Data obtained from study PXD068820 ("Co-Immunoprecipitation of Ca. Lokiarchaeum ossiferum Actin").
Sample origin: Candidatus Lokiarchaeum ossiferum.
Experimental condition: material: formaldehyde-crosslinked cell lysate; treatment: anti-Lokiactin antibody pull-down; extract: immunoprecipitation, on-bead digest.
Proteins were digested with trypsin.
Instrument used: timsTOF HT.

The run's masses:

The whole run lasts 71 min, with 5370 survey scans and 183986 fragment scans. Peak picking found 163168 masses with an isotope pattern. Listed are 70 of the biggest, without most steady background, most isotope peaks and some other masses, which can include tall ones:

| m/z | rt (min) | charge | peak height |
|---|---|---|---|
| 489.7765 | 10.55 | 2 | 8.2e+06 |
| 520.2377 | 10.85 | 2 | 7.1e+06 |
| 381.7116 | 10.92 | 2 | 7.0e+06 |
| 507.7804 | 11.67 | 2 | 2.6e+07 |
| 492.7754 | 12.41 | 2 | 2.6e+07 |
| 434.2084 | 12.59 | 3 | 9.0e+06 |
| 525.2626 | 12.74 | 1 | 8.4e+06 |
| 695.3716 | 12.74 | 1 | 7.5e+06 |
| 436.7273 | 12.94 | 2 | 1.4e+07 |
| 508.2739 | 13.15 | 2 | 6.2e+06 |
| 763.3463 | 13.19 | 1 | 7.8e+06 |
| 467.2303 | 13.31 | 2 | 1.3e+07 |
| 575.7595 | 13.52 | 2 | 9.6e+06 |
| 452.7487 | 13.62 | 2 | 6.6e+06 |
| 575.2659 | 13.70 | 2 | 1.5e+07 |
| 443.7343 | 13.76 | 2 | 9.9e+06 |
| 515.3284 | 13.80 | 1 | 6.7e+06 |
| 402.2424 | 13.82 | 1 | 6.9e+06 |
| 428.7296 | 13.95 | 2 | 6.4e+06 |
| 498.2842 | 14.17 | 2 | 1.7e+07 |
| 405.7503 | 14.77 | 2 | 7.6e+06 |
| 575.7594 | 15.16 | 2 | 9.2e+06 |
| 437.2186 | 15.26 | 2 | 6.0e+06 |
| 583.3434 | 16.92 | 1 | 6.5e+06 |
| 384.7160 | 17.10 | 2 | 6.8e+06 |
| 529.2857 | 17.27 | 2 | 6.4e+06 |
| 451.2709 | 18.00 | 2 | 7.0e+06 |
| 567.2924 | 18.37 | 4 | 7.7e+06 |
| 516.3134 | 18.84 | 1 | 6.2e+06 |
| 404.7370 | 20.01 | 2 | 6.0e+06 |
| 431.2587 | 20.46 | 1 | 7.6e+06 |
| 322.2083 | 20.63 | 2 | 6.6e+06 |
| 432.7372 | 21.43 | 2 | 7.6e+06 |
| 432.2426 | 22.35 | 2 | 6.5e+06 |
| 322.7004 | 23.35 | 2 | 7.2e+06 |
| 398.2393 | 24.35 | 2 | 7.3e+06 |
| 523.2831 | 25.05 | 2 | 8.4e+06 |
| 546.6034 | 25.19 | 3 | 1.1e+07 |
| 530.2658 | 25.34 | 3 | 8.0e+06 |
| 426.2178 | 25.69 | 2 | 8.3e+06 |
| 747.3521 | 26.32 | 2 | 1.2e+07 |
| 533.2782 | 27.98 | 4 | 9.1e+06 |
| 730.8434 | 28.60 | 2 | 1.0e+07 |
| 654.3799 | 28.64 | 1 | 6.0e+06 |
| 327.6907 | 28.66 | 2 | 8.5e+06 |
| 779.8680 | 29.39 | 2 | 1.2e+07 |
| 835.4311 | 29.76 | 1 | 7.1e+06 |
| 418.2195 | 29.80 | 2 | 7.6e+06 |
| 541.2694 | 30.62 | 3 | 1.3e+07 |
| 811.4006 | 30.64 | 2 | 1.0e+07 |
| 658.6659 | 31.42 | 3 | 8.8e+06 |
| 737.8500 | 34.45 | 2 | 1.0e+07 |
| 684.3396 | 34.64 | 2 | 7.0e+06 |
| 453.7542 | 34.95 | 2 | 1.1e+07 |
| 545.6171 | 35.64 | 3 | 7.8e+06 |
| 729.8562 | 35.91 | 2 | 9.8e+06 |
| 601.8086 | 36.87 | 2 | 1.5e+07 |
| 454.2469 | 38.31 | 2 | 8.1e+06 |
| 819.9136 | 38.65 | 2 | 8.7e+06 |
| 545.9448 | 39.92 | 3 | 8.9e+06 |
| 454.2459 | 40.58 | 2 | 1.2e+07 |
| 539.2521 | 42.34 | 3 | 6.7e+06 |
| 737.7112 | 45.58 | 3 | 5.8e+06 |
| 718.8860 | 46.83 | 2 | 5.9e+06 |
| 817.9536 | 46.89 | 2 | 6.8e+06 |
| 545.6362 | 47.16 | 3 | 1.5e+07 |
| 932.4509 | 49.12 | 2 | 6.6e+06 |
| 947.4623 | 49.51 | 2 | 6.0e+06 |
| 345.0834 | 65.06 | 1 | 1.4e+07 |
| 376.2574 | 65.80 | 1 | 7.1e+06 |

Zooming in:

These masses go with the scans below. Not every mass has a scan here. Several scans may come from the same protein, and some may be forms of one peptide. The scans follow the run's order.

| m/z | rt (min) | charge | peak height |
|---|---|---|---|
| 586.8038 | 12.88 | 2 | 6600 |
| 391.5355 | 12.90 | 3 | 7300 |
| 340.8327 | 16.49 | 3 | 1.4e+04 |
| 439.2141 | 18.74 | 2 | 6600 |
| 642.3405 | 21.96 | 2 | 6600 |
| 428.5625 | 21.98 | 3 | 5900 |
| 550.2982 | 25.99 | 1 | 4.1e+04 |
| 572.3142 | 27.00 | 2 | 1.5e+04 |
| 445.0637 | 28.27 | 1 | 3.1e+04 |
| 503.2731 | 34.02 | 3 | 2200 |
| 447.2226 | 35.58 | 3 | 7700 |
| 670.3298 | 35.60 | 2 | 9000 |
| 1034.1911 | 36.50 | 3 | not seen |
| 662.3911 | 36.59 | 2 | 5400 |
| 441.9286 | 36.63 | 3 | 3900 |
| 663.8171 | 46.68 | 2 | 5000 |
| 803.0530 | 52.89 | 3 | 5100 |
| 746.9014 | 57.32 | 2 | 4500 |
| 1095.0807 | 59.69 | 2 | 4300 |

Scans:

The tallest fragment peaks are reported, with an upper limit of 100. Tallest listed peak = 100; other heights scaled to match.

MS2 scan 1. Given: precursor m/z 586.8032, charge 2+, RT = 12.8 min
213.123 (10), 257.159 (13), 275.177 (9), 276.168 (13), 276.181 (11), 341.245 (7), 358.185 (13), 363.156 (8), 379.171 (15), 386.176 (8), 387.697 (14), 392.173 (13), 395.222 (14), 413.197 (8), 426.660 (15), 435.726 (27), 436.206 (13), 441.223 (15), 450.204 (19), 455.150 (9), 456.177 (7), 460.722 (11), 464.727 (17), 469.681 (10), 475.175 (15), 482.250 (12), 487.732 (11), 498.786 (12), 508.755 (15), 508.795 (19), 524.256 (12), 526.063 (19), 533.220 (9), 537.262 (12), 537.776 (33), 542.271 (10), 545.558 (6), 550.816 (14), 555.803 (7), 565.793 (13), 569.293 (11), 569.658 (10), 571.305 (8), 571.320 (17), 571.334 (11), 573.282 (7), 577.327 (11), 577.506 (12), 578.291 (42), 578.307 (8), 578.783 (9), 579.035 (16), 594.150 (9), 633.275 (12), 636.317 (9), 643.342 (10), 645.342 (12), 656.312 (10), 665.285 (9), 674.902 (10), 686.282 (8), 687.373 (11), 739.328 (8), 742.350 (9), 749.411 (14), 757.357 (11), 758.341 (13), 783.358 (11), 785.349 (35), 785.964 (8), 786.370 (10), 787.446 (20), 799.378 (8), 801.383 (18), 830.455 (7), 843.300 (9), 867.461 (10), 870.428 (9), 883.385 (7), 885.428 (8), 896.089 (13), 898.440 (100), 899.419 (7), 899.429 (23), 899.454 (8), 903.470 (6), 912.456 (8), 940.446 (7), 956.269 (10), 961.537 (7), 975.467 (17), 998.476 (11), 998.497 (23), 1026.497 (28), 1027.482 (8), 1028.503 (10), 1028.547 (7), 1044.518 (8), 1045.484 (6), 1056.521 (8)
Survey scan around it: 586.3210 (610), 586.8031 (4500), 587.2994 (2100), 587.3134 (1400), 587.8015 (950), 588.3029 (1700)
Assignment: VGNDRNELQK (very high)
Ion assignments: 257.159 -> y(2)-H2O, 275.177 -> y(2), 386.176 -> NDR internal, 508.755 -> y(8)++, 524.256 -> b(5)-H2O, 537.262 -> y(9)++, 542.271 -> b(5), 578.291 -> precursor-NH3++, 656.312 -> b(6), 757.357 -> a(7), 785.349 -> b(7), 787.446 -> y(6), 885.428 -> y(7)-NH3, 898.440 -> b(8), 998.497 -> y(8)-H2O, 1026.497 -> b(9), 1056.521 -> y(9)-NH3

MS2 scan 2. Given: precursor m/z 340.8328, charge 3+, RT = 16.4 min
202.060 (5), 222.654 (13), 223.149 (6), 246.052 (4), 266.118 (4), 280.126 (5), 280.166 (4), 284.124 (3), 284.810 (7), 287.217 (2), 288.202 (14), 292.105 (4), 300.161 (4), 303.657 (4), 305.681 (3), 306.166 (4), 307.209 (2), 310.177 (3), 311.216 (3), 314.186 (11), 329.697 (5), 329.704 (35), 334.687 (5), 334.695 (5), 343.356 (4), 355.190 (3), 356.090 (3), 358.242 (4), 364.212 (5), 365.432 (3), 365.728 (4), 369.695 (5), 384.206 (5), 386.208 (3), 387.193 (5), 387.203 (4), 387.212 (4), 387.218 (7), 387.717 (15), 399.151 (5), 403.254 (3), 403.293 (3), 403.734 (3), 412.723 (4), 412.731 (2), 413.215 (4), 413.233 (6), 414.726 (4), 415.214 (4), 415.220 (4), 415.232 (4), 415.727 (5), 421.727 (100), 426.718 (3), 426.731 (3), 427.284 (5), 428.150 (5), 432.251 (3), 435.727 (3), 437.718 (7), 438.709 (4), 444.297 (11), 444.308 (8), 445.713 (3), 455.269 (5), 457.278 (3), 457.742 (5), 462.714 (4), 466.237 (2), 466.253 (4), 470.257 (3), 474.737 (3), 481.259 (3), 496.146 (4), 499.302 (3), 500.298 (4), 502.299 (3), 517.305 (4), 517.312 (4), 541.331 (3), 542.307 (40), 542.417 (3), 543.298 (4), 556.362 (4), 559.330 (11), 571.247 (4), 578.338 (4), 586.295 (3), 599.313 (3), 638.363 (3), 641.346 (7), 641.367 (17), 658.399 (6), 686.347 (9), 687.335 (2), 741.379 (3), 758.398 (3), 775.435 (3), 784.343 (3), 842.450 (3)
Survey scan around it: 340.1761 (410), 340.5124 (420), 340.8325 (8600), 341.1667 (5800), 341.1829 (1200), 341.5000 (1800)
Assignment: SC[Carbamidomethyl]DVDIRR (high)
Ion assignments: 222.654 -> y(3)++, 280.166 -> y(4)++, 329.704 -> y(5)++, 387.218 -> y(6)++, 427.284 -> y(3)-NH3, 444.308 -> y(3), 541.331 -> y(4)-H2O, 542.307 -> y(4)-NH3, 559.330 -> y(4), 641.367 -> y(5)-NH3, 658.399 -> y(5)

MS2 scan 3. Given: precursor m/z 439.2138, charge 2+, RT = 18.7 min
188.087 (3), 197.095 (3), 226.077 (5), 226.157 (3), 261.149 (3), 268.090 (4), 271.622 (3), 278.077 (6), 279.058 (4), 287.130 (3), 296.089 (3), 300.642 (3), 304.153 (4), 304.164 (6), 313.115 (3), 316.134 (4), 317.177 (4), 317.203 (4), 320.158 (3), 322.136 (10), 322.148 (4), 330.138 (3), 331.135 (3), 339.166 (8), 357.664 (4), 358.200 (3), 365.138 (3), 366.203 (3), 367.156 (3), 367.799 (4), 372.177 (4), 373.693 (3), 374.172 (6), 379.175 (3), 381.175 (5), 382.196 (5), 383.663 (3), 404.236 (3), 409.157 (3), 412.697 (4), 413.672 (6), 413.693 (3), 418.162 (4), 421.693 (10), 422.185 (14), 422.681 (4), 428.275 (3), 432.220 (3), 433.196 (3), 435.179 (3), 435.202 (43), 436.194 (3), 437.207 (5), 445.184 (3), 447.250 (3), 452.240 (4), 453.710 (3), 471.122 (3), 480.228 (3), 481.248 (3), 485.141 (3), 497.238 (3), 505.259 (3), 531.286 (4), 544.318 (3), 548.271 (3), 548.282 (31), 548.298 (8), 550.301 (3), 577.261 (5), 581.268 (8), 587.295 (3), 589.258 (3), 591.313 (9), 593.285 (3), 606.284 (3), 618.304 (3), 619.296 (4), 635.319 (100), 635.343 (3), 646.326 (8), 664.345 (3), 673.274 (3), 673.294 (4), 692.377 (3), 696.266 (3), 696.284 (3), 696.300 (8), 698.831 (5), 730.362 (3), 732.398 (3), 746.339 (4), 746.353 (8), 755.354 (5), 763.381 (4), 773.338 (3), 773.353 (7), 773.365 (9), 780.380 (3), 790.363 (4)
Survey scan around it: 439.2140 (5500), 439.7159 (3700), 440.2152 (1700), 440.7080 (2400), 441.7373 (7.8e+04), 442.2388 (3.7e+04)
Assignment: NQSIMER (high)
Ion assignments: 287.130 -> y(2)-NH3, 304.164 -> y(2), 313.115 -> b(3)-NH3, 330.138 -> b(3), 374.172 -> IME internal, 382.196 -> y(6)++, 435.202 -> y(3), 548.282 -> y(4), 618.304 -> y(5)-NH3, 635.319 -> y(5), 746.353 -> y(6)-NH3, 763.381 -> y(6)

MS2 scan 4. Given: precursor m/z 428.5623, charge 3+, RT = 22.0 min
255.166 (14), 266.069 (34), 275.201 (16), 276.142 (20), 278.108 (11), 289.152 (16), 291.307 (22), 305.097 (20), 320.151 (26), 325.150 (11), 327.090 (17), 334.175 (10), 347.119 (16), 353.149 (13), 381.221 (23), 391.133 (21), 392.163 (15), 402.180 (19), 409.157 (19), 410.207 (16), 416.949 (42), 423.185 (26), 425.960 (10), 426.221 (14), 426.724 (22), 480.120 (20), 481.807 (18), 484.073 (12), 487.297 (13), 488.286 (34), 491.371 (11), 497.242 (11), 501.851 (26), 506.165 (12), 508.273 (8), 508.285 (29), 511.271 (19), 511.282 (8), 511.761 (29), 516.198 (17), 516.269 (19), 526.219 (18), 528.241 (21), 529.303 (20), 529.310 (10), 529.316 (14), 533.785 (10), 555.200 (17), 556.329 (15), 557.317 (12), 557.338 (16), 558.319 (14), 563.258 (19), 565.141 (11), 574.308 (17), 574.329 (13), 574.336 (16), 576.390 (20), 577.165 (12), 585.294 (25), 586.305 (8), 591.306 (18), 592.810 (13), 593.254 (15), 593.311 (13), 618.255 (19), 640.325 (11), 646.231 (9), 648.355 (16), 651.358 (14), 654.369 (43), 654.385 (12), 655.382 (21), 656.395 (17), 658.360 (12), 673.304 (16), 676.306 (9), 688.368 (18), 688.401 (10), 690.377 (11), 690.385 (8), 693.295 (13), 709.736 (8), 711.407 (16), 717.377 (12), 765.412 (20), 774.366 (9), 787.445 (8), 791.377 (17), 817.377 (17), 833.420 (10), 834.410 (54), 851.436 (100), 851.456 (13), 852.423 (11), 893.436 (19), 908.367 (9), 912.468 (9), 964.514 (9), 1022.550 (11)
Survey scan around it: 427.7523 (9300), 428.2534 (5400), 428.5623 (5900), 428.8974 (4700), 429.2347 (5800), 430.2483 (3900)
Assignment: VYGIYNNQGKK (high)
Ion assignments: 426.221 -> y(7)++, 511.271 -> y(9)++, 574.329 -> y(5), 592.810 -> y(10)++, 593.311 -> y(10)++ M+1, 688.368 -> y(6), 834.410 -> y(7)-NH3, 851.436 -> y(7), 964.514 -> y(8)

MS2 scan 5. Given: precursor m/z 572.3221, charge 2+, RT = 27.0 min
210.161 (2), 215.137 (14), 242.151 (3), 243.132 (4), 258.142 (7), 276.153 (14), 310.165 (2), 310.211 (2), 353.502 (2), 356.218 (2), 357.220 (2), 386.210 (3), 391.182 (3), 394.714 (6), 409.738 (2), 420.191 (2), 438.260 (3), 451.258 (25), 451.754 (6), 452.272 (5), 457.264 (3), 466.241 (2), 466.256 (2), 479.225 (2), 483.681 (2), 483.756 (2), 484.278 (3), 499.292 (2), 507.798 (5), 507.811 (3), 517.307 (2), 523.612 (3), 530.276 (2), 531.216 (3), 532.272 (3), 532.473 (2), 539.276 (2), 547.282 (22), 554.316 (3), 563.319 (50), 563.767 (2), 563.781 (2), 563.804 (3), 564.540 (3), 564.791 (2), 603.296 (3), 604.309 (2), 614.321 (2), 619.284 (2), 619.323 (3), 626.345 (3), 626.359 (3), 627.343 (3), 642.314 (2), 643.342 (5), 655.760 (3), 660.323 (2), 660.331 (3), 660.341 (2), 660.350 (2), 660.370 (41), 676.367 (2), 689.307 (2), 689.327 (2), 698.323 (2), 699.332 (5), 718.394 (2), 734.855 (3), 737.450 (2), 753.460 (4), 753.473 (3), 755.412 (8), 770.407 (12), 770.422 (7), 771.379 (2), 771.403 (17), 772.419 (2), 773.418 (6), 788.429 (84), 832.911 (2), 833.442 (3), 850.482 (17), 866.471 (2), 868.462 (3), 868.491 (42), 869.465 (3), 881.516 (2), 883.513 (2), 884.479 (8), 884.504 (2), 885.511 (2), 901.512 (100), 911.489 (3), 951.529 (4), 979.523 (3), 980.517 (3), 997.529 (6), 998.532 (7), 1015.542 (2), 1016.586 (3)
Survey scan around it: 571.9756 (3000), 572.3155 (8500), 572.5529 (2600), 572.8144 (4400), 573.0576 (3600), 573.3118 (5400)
Assignment: EIIQIRDEK (very high)
Ion assignments: 215.137 -> a(2), 242.151 -> IQ internal, 243.132 -> b(2), 258.142 -> y(2)-H2O, 276.153 -> y(2), 356.218 -> b(3), 386.210 -> y(6)-NH3++, 391.182 -> y(3), 394.714 -> y(6)++, 451.258 -> y(7)++, 484.278 -> b(4), 499.292 -> y(8)-NH3++, 507.798 -> y(8)++, 547.282 -> y(4), 563.319 -> precursor-H2O++, 563.804 -> precursor-NH3++, 643.342 -> y(5)-NH3, 660.370 -> y(5), 753.460 -> b(6), 770.422 -> y(6)-H2O, 771.403 -> y(6)-NH3, 788.429 -> y(6), 850.482 -> b(7)-H2O, 868.491 -> b(7), 883.513 -> y(7)-H2O, 884.479 -> y(7)-NH3, 901.512 -> y(7), 979.523 -> b(8)-H2O, 980.517 -> b(8)-NH3, 997.529 -> b(8), 998.532 -> b(8) M+1

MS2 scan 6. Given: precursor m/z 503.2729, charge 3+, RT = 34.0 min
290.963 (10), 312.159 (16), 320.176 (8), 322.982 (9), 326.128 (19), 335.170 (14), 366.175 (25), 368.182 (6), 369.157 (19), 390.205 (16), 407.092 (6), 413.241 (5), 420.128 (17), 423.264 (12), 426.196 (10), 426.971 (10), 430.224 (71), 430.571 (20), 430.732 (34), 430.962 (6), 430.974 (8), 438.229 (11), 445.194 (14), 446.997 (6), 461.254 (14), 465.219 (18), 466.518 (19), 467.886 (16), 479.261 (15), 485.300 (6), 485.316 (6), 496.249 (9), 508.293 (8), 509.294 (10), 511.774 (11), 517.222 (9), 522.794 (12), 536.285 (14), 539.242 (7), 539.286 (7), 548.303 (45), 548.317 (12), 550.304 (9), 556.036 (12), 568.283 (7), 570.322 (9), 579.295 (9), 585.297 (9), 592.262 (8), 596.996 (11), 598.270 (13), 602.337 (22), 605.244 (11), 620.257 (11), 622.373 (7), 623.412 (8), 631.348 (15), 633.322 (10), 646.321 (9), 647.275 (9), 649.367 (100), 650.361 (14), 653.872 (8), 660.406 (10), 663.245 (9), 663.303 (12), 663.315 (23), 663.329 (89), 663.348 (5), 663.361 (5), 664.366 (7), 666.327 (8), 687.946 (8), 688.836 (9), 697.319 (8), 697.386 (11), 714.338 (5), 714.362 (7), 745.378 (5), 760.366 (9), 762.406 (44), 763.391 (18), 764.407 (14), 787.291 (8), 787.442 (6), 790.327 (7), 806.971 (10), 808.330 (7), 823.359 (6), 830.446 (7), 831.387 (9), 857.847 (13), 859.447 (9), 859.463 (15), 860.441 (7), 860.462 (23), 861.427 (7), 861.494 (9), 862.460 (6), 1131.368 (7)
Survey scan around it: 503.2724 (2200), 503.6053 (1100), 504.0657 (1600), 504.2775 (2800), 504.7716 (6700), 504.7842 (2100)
Assignment: VHELGIPVDSSVQK (very high)
Ion assignments: 366.175 -> b(3), 413.241 -> ELGI internal, 430.224 -> y(8)++, 461.254 -> b(4)-H2O, 479.261 -> b(4), 536.285 -> b(5), 548.303 -> y(5), 631.348 -> b(6)-H2O, 649.367 -> b(6), 663.329 -> y(6), 745.378 -> y(7)-NH3, 762.406 -> y(7), 859.447 -> y(8)

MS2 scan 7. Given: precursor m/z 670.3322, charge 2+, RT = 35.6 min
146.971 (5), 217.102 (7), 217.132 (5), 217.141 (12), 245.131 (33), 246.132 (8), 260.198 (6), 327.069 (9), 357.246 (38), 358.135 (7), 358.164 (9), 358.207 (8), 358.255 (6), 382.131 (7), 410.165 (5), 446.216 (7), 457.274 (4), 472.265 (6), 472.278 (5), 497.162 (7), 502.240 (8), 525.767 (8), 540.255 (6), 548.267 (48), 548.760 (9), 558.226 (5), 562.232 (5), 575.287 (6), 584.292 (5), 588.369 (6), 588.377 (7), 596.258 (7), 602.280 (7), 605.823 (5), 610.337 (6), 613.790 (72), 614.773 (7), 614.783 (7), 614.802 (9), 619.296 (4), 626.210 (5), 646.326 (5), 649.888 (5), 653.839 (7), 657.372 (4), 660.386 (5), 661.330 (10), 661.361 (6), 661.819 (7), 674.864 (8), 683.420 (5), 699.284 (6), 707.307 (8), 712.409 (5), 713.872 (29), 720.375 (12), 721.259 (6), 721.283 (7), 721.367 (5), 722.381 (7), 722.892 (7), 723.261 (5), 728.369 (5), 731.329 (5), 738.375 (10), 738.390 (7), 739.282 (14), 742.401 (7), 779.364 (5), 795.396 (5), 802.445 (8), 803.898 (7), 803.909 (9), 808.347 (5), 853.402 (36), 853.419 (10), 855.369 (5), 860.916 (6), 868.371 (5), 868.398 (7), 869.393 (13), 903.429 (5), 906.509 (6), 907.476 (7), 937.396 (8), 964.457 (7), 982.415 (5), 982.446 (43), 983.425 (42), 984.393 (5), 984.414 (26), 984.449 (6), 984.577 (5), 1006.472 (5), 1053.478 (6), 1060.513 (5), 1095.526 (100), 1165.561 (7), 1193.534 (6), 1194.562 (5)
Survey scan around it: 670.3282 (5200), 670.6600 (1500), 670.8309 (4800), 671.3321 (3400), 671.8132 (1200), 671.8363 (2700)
Assignment: LMLEDEHDPLK (very high)
Ion assignments: 217.141 -> a(2), 245.131 -> b(2), 260.198 -> y(2), 357.246 -> y(3), 472.278 -> y(4), 497.162 -> DEHD internal, 548.267 -> y(9)++, 602.280 -> b(5), 613.790 -> y(10)++, 661.330 -> precursor-H2O++, 661.819 -> precursor-NH3++, 720.375 -> y(6)-H2O, 731.329 -> b(6), 738.375 -> y(6), 853.402 -> y(7), 868.398 -> b(7), 982.446 -> y(8), 983.425 -> b(8), 1095.526 -> y(9), 1165.561 -> a(10), 1193.534 -> b(10)

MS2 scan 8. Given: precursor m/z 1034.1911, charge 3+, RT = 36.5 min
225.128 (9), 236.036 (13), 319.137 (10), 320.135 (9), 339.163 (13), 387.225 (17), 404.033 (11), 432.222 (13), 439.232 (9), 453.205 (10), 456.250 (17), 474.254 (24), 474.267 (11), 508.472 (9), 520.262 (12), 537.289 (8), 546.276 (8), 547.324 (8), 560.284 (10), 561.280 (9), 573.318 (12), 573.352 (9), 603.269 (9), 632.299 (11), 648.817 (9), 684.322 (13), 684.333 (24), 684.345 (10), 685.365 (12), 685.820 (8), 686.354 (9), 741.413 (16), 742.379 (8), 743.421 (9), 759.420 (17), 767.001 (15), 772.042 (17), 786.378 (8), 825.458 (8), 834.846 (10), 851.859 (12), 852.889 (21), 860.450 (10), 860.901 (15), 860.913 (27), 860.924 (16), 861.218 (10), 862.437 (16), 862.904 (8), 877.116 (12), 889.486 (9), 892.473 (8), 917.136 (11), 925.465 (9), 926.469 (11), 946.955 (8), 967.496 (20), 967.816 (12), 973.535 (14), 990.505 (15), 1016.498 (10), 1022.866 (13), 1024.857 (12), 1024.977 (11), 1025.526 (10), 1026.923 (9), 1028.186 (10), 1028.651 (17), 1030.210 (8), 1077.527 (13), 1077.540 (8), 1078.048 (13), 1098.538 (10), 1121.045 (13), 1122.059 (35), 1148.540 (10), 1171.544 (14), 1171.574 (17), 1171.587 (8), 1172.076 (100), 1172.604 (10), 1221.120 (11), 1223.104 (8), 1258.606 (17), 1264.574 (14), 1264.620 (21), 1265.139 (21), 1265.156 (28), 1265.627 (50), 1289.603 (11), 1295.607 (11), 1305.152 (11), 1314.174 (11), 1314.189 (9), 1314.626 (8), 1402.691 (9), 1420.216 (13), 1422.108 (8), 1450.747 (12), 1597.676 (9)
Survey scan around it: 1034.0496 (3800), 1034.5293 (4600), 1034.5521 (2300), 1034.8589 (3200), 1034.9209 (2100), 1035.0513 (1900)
Assignment: SLSSVVSVTSSSQPVTC[Carbamidomethyl]NVAHPATNTKVDK (high)
Ion assignments: 456.250 -> b(5)-H2O, 474.254 -> b(5), 573.318 -> b(6), 741.413 -> b(8)-H2O, 759.420 -> b(8), 926.469 -> y(17)++, 973.535 -> y(9), 990.505 -> y(18)++, 1028.186 -> precursor-H2O+++, 1077.540 -> y(20)++, 1078.048 -> y(20)++ M+1, 1121.045 -> y(21)++, 1171.574 -> y(22)++, 1221.120 -> y(23)++, 1264.620 -> y(24)++, 1305.152 -> y(25)-H2O++, 1314.174 -> y(25)++, 1420.216 -> b(28)++, 1450.747 -> y(28)++

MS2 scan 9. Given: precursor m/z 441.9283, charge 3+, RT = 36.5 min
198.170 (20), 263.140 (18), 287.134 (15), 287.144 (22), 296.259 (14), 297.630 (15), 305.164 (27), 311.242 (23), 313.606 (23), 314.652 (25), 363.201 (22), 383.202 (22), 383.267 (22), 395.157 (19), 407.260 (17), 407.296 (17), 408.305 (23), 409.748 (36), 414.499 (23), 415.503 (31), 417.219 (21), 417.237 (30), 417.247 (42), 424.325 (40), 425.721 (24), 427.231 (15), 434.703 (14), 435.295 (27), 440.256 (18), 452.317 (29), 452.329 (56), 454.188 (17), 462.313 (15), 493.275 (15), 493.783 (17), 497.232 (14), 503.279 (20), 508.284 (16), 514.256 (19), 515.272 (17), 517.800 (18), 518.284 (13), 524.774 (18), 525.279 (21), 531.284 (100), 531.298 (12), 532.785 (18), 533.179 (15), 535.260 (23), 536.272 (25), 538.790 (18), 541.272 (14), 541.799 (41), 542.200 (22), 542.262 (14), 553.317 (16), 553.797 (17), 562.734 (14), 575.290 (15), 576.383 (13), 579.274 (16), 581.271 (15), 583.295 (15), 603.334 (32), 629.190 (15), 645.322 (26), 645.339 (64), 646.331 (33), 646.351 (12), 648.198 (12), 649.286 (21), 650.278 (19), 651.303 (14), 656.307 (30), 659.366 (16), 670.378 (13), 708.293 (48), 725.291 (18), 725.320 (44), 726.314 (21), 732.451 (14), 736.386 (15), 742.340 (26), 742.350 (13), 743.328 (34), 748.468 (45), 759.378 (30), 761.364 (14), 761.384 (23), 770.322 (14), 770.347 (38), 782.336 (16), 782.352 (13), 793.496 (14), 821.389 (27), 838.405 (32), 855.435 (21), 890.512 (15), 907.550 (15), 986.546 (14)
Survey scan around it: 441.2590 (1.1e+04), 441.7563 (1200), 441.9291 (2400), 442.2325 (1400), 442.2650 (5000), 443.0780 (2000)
Assignment: KIPLLNNNIER (very high)
Ion assignments: 287.134 -> y(2)-NH3, 311.242 -> a(3), 314.652 -> y(5)-NH3++, 417.247 -> y(3), 435.295 -> b(4)-NH3, 452.329 -> b(4), 493.275 -> y(8)++, 514.256 -> y(4)-NH3, 531.284 -> y(4), 541.799 -> y(9)++, 645.339 -> y(5), 742.350 -> y(6)-NH3, 759.378 -> y(6), 793.496 -> b(7), 855.435 -> y(7)-NH3, 890.512 -> b(8)-NH3, 907.550 -> b(8)

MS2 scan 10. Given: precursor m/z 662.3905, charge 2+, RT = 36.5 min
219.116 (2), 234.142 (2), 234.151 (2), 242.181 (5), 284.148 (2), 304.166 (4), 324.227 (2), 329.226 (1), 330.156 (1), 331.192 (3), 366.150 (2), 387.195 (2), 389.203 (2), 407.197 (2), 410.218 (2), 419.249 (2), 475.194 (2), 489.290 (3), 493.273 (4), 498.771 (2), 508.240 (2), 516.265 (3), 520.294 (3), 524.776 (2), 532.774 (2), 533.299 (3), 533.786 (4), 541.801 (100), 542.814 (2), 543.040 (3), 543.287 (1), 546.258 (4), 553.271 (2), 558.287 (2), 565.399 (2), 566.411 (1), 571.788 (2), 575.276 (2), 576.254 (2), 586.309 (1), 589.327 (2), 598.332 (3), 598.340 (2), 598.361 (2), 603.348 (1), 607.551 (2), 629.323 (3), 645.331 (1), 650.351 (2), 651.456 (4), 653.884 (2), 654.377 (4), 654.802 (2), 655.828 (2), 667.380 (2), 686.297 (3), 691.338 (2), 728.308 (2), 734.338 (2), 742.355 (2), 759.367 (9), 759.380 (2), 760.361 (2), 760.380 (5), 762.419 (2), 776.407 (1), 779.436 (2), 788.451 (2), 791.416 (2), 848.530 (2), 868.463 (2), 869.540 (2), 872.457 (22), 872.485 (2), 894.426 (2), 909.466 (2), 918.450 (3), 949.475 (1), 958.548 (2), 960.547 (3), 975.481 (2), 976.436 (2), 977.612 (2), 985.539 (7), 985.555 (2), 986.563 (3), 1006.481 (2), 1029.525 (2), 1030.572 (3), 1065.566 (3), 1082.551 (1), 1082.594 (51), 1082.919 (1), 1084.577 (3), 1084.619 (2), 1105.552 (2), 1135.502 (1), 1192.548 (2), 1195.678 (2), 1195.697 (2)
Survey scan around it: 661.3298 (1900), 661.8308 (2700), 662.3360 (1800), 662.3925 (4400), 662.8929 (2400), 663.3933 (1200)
The same neutral mass as scan 9, in a different charge state and at about the same time. The peaks in common include scan 9's y(5), y(6), y(8)++ and y(9)++.
Assignment: KIPLLNNNIER (very high)
Ion assignments: 304.166 -> y(2), 324.227 -> IPL internal, 493.273 -> y(8)++, 541.801 -> y(9)++, 565.399 -> b(5), 598.340 -> y(10)++, 645.331 -> y(5), 653.884 -> precursor-NH3++, 742.355 -> y(6)-NH3, 759.380 -> y(6), 872.457 -> y(7), 985.539 -> y(8), 1065.566 -> y(9)-NH3, 1082.594 -> y(9), 1195.678 -> y(10)

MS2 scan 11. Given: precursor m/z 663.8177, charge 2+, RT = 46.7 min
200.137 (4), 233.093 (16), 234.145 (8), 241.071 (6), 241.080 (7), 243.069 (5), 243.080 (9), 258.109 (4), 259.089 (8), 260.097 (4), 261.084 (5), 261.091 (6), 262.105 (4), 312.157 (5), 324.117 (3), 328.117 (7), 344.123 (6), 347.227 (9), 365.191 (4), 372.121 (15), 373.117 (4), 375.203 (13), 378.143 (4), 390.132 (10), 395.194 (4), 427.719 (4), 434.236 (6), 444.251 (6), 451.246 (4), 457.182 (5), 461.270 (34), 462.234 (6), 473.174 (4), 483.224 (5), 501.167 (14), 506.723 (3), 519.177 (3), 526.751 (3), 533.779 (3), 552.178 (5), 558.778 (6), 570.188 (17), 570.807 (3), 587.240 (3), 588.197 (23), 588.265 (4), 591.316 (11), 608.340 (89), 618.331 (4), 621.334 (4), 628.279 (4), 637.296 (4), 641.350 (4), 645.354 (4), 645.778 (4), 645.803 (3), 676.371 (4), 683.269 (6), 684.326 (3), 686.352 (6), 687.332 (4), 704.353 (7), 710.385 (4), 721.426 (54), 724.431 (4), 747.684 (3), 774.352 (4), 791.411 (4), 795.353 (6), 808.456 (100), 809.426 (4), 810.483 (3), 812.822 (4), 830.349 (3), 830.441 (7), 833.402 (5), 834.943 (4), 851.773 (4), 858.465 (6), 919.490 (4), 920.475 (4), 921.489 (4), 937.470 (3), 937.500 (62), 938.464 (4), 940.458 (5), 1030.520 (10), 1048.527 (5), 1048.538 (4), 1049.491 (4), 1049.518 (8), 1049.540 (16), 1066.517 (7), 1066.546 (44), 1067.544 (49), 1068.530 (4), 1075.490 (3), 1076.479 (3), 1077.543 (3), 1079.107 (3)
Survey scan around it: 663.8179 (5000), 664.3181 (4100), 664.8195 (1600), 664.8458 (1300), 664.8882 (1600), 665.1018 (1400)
Assignment: EMEESLFNLSK (very high)
Ion assignments: 233.093 -> a(2), 234.145 -> y(2), 243.080 -> b(2)-H2O, 261.091 -> b(2), 347.227 -> y(3), 372.121 -> b(3)-H2O, 375.203 -> LFN internal, 390.132 -> b(3), 444.251 -> y(4)-NH3, 461.270 -> y(4), 462.234 -> SLFN internal, 501.167 -> b(4)-H2O, 519.177 -> b(4), 533.779 -> y(9)++, 588.197 -> b(5)-H2O, 591.316 -> y(5)-NH3, 608.340 -> y(5), 721.426 -> y(6), 808.456 -> y(7), 919.490 -> y(8)-H2O, 920.475 -> y(8)-NH3, 937.500 -> y(8), 1048.527 -> y(9)-H2O, 1049.518 -> y(9)-NH3, 1066.546 -> y(9), 1067.544 -> y(9) M+1, 1075.490 -> b(9)-H2O, 1076.479 -> b(9)-NH3

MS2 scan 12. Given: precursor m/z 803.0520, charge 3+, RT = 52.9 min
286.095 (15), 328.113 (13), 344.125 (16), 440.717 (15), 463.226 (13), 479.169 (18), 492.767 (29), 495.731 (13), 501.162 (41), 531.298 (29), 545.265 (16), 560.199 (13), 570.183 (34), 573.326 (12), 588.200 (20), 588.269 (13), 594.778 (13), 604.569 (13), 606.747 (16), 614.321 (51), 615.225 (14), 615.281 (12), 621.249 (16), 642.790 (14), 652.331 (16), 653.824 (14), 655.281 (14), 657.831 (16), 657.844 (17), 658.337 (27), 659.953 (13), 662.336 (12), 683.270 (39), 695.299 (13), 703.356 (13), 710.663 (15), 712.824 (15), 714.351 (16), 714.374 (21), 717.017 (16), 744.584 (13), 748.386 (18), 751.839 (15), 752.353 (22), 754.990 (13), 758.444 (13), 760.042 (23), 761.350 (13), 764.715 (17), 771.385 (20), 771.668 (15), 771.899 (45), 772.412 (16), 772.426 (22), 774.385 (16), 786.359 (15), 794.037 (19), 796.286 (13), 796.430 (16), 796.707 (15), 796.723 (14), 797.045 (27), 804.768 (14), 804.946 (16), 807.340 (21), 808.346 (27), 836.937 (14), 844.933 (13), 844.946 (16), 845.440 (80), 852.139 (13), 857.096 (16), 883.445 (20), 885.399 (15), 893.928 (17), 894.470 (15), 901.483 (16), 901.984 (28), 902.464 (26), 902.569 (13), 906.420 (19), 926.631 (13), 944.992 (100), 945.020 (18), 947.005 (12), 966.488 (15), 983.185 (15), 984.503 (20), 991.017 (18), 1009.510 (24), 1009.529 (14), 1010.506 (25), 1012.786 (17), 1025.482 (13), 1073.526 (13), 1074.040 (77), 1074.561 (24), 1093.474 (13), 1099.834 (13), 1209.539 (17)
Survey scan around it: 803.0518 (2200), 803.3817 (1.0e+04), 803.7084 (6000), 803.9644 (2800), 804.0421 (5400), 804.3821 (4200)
Assignment: EMEESLFNLSKDPDLQNLER (very high)
Ion assignments: 328.113 -> DPD internal, 492.767 -> y(8)++, 501.162 -> b(4)-H2O, 531.298 -> y(4), 588.200 -> b(5)-H2O, 614.321 -> y(10)++, 657.831 -> y(11)++, 714.374 -> y(12)++, 751.839 -> b(13)-H2O++, 760.042 -> y(19)+++, 771.385 -> y(13)++, 772.426 -> y(6), 797.045 -> precursor-H2O+++, 844.933 -> y(14)++, 901.483 -> y(15)++, 901.984 -> y(15)++ M+1, 944.992 -> y(16)++, 966.488 -> y(8)-H2O, 984.503 -> y(8), 1009.510 -> y(17)++, 1074.040 -> y(18)++, 1093.474 -> b(9)

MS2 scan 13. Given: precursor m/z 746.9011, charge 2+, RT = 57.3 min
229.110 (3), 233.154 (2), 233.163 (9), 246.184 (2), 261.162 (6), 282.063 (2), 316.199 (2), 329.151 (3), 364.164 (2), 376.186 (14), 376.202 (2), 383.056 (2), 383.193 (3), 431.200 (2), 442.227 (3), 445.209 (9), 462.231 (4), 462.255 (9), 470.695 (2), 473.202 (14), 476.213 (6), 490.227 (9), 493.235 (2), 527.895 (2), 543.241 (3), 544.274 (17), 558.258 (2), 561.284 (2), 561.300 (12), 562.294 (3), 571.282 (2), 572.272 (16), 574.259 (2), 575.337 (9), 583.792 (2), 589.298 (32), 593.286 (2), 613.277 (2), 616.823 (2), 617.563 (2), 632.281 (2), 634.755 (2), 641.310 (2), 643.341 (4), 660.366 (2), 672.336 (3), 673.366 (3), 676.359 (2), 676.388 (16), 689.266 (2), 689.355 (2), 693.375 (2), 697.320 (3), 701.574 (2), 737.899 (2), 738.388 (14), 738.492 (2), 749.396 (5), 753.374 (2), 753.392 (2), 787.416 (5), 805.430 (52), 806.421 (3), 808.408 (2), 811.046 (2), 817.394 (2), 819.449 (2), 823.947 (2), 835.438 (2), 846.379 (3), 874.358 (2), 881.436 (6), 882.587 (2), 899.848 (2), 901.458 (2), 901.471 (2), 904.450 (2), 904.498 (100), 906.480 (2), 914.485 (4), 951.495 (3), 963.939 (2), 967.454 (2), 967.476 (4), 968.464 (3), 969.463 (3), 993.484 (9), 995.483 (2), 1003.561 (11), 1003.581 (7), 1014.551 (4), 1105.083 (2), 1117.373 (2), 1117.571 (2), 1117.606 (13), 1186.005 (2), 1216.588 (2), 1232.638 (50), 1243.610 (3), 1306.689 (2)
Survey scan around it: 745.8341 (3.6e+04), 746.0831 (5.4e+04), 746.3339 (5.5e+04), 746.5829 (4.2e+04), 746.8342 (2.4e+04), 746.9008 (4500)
Assignment: FIDNVVETLESVK (very high)
Ion assignments: 233.163 -> a(2), 246.184 -> y(2), 261.162 -> b(2), 376.186 -> b(3), 442.227 -> IDNV internal, 462.231 -> a(4), 462.255 -> y(4), 473.202 -> b(4)-NH3, 490.227 -> b(4), 561.300 -> a(5), 571.282 -> b(5)-H2O, 572.272 -> b(5)-NH3, 575.337 -> y(5), 589.298 -> b(5), 616.823 -> y(11)++, 673.366 -> y(12)++, 676.388 -> y(6), 737.899 -> precursor-H2O++, 738.388 -> precursor-NH3++, 787.416 -> y(7)-H2O, 805.430 -> y(7), 904.498 -> y(8), 1003.561 -> y(9), 1117.606 -> y(10), 1232.638 -> y(11)

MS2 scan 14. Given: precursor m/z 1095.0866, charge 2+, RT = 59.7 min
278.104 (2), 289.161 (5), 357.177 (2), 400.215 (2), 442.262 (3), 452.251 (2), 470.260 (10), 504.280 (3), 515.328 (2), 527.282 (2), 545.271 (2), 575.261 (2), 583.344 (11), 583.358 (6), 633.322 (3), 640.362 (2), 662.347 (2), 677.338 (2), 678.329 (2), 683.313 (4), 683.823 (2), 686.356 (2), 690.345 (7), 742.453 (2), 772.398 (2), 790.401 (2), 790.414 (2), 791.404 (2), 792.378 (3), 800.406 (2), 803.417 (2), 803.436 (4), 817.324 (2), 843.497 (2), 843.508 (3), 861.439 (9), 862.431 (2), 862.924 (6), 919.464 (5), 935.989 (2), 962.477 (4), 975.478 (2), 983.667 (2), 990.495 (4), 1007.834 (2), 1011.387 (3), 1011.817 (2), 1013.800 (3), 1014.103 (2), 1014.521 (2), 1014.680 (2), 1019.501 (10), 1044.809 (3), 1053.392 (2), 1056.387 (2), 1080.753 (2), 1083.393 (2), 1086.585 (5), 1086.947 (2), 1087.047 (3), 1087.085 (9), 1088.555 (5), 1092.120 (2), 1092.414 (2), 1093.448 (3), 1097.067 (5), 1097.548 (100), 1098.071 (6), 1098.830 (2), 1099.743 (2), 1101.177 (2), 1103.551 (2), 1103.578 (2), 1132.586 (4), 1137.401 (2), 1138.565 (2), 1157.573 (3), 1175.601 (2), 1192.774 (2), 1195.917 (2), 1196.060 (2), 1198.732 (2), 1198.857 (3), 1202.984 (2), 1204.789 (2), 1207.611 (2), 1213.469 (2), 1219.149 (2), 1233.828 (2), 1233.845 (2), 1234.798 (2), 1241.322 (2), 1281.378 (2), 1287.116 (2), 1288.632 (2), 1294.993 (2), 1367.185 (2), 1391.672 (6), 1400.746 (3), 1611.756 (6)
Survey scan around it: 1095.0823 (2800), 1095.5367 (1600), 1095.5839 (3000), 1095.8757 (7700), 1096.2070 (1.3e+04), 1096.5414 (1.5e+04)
Assignment: VAQTYNIAELNETLNLINR (high)
Ion assignments: 289.161 -> y(2), 400.215 -> b(4), 515.328 -> y(4), 545.271 -> b(5)-H2O, 677.338 -> b(6), 742.453 -> y(6), 772.398 -> b(7)-H2O, 790.414 -> b(7), 843.508 -> y(7), 861.439 -> b(8), 990.495 -> b(9), 1086.585 -> y(9), 1103.578 -> b(10)

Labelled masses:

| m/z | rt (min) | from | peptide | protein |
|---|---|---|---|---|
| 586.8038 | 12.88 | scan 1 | VGNDRNELQK | Uncharacterized protein (A0ABY6I0C3) |
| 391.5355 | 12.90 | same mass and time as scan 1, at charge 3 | VGNDRNELQK | Uncharacterized protein (A0ABY6I0C3) |
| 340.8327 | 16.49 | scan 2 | SC[Carbamidomethyl]DVDIRR | Actin, cytoplasmic 2 (A0ABY6HKS1) |
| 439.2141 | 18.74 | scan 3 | NQSIMER | Uncharacterized protein (A0ABY6I0C3) |
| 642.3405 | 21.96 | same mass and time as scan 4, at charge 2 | VYGIYNNQGKK | Uncharacterized protein (A0ABY6I0C3) |
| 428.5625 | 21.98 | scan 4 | VYGIYNNQGKK | Uncharacterized protein (A0ABY6I0C3) |
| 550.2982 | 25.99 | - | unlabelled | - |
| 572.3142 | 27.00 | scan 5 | EIIQIRDEK | Uncharacterized protein (A0ABY6I0C3) |
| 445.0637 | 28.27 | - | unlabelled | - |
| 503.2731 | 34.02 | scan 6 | VHELGIPVDSSVQK | Actin, cytoplasmic 2 (A0ABY6HKS1) |
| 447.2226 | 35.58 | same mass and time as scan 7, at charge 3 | LMLEDEHDPLK | Uncharacterized protein (A0ABY6I0C3) |
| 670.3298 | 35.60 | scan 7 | LMLEDEHDPLK | Uncharacterized protein (A0ABY6I0C3) |
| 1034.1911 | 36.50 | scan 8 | SLSSVVSVTSSSQPVTC[Carbamidomethyl]NVAHPATNTKVDK | - |
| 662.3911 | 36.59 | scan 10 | KIPLLNNNIER | Uncharacterized protein (A0ABY6I0C3) |
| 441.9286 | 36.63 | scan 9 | KIPLLNNNIER | Uncharacterized protein (A0ABY6I0C3) |
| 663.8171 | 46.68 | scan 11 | EMEESLFNLSK | Uncharacterized protein (A0ABY6I0C3) |
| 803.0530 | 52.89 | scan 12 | EMEESLFNLSKDPDLQNLER | Uncharacterized protein (A0ABY6I0C3) |
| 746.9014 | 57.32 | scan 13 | FIDNVVETLESVK | Uncharacterized protein (A0ABY6I0C3) |
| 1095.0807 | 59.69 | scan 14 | VAQTYNIAELNETLNLINR | Chemotaxis protein CheA (A0ABY6HMG2) |

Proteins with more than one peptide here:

- Scans 1, 3, 4, 5, 7, 9, 10, 11, 12 and 13: 9 peptides of Uncharacterized protein (NEF87_004556, A0ABY6I0C3). These scans cover residues 66-85, 108-118, 168-178, 202-221, 295-305, 333-341 and 392-401 of its 419 residues.
- Scans 2 and 6: 2 peptides of Actin, cytoplasmic 2 (NEF87_000411, A0ABY6HKS1). These scans cover residues 191-204 and 279-286 of its 373 residues.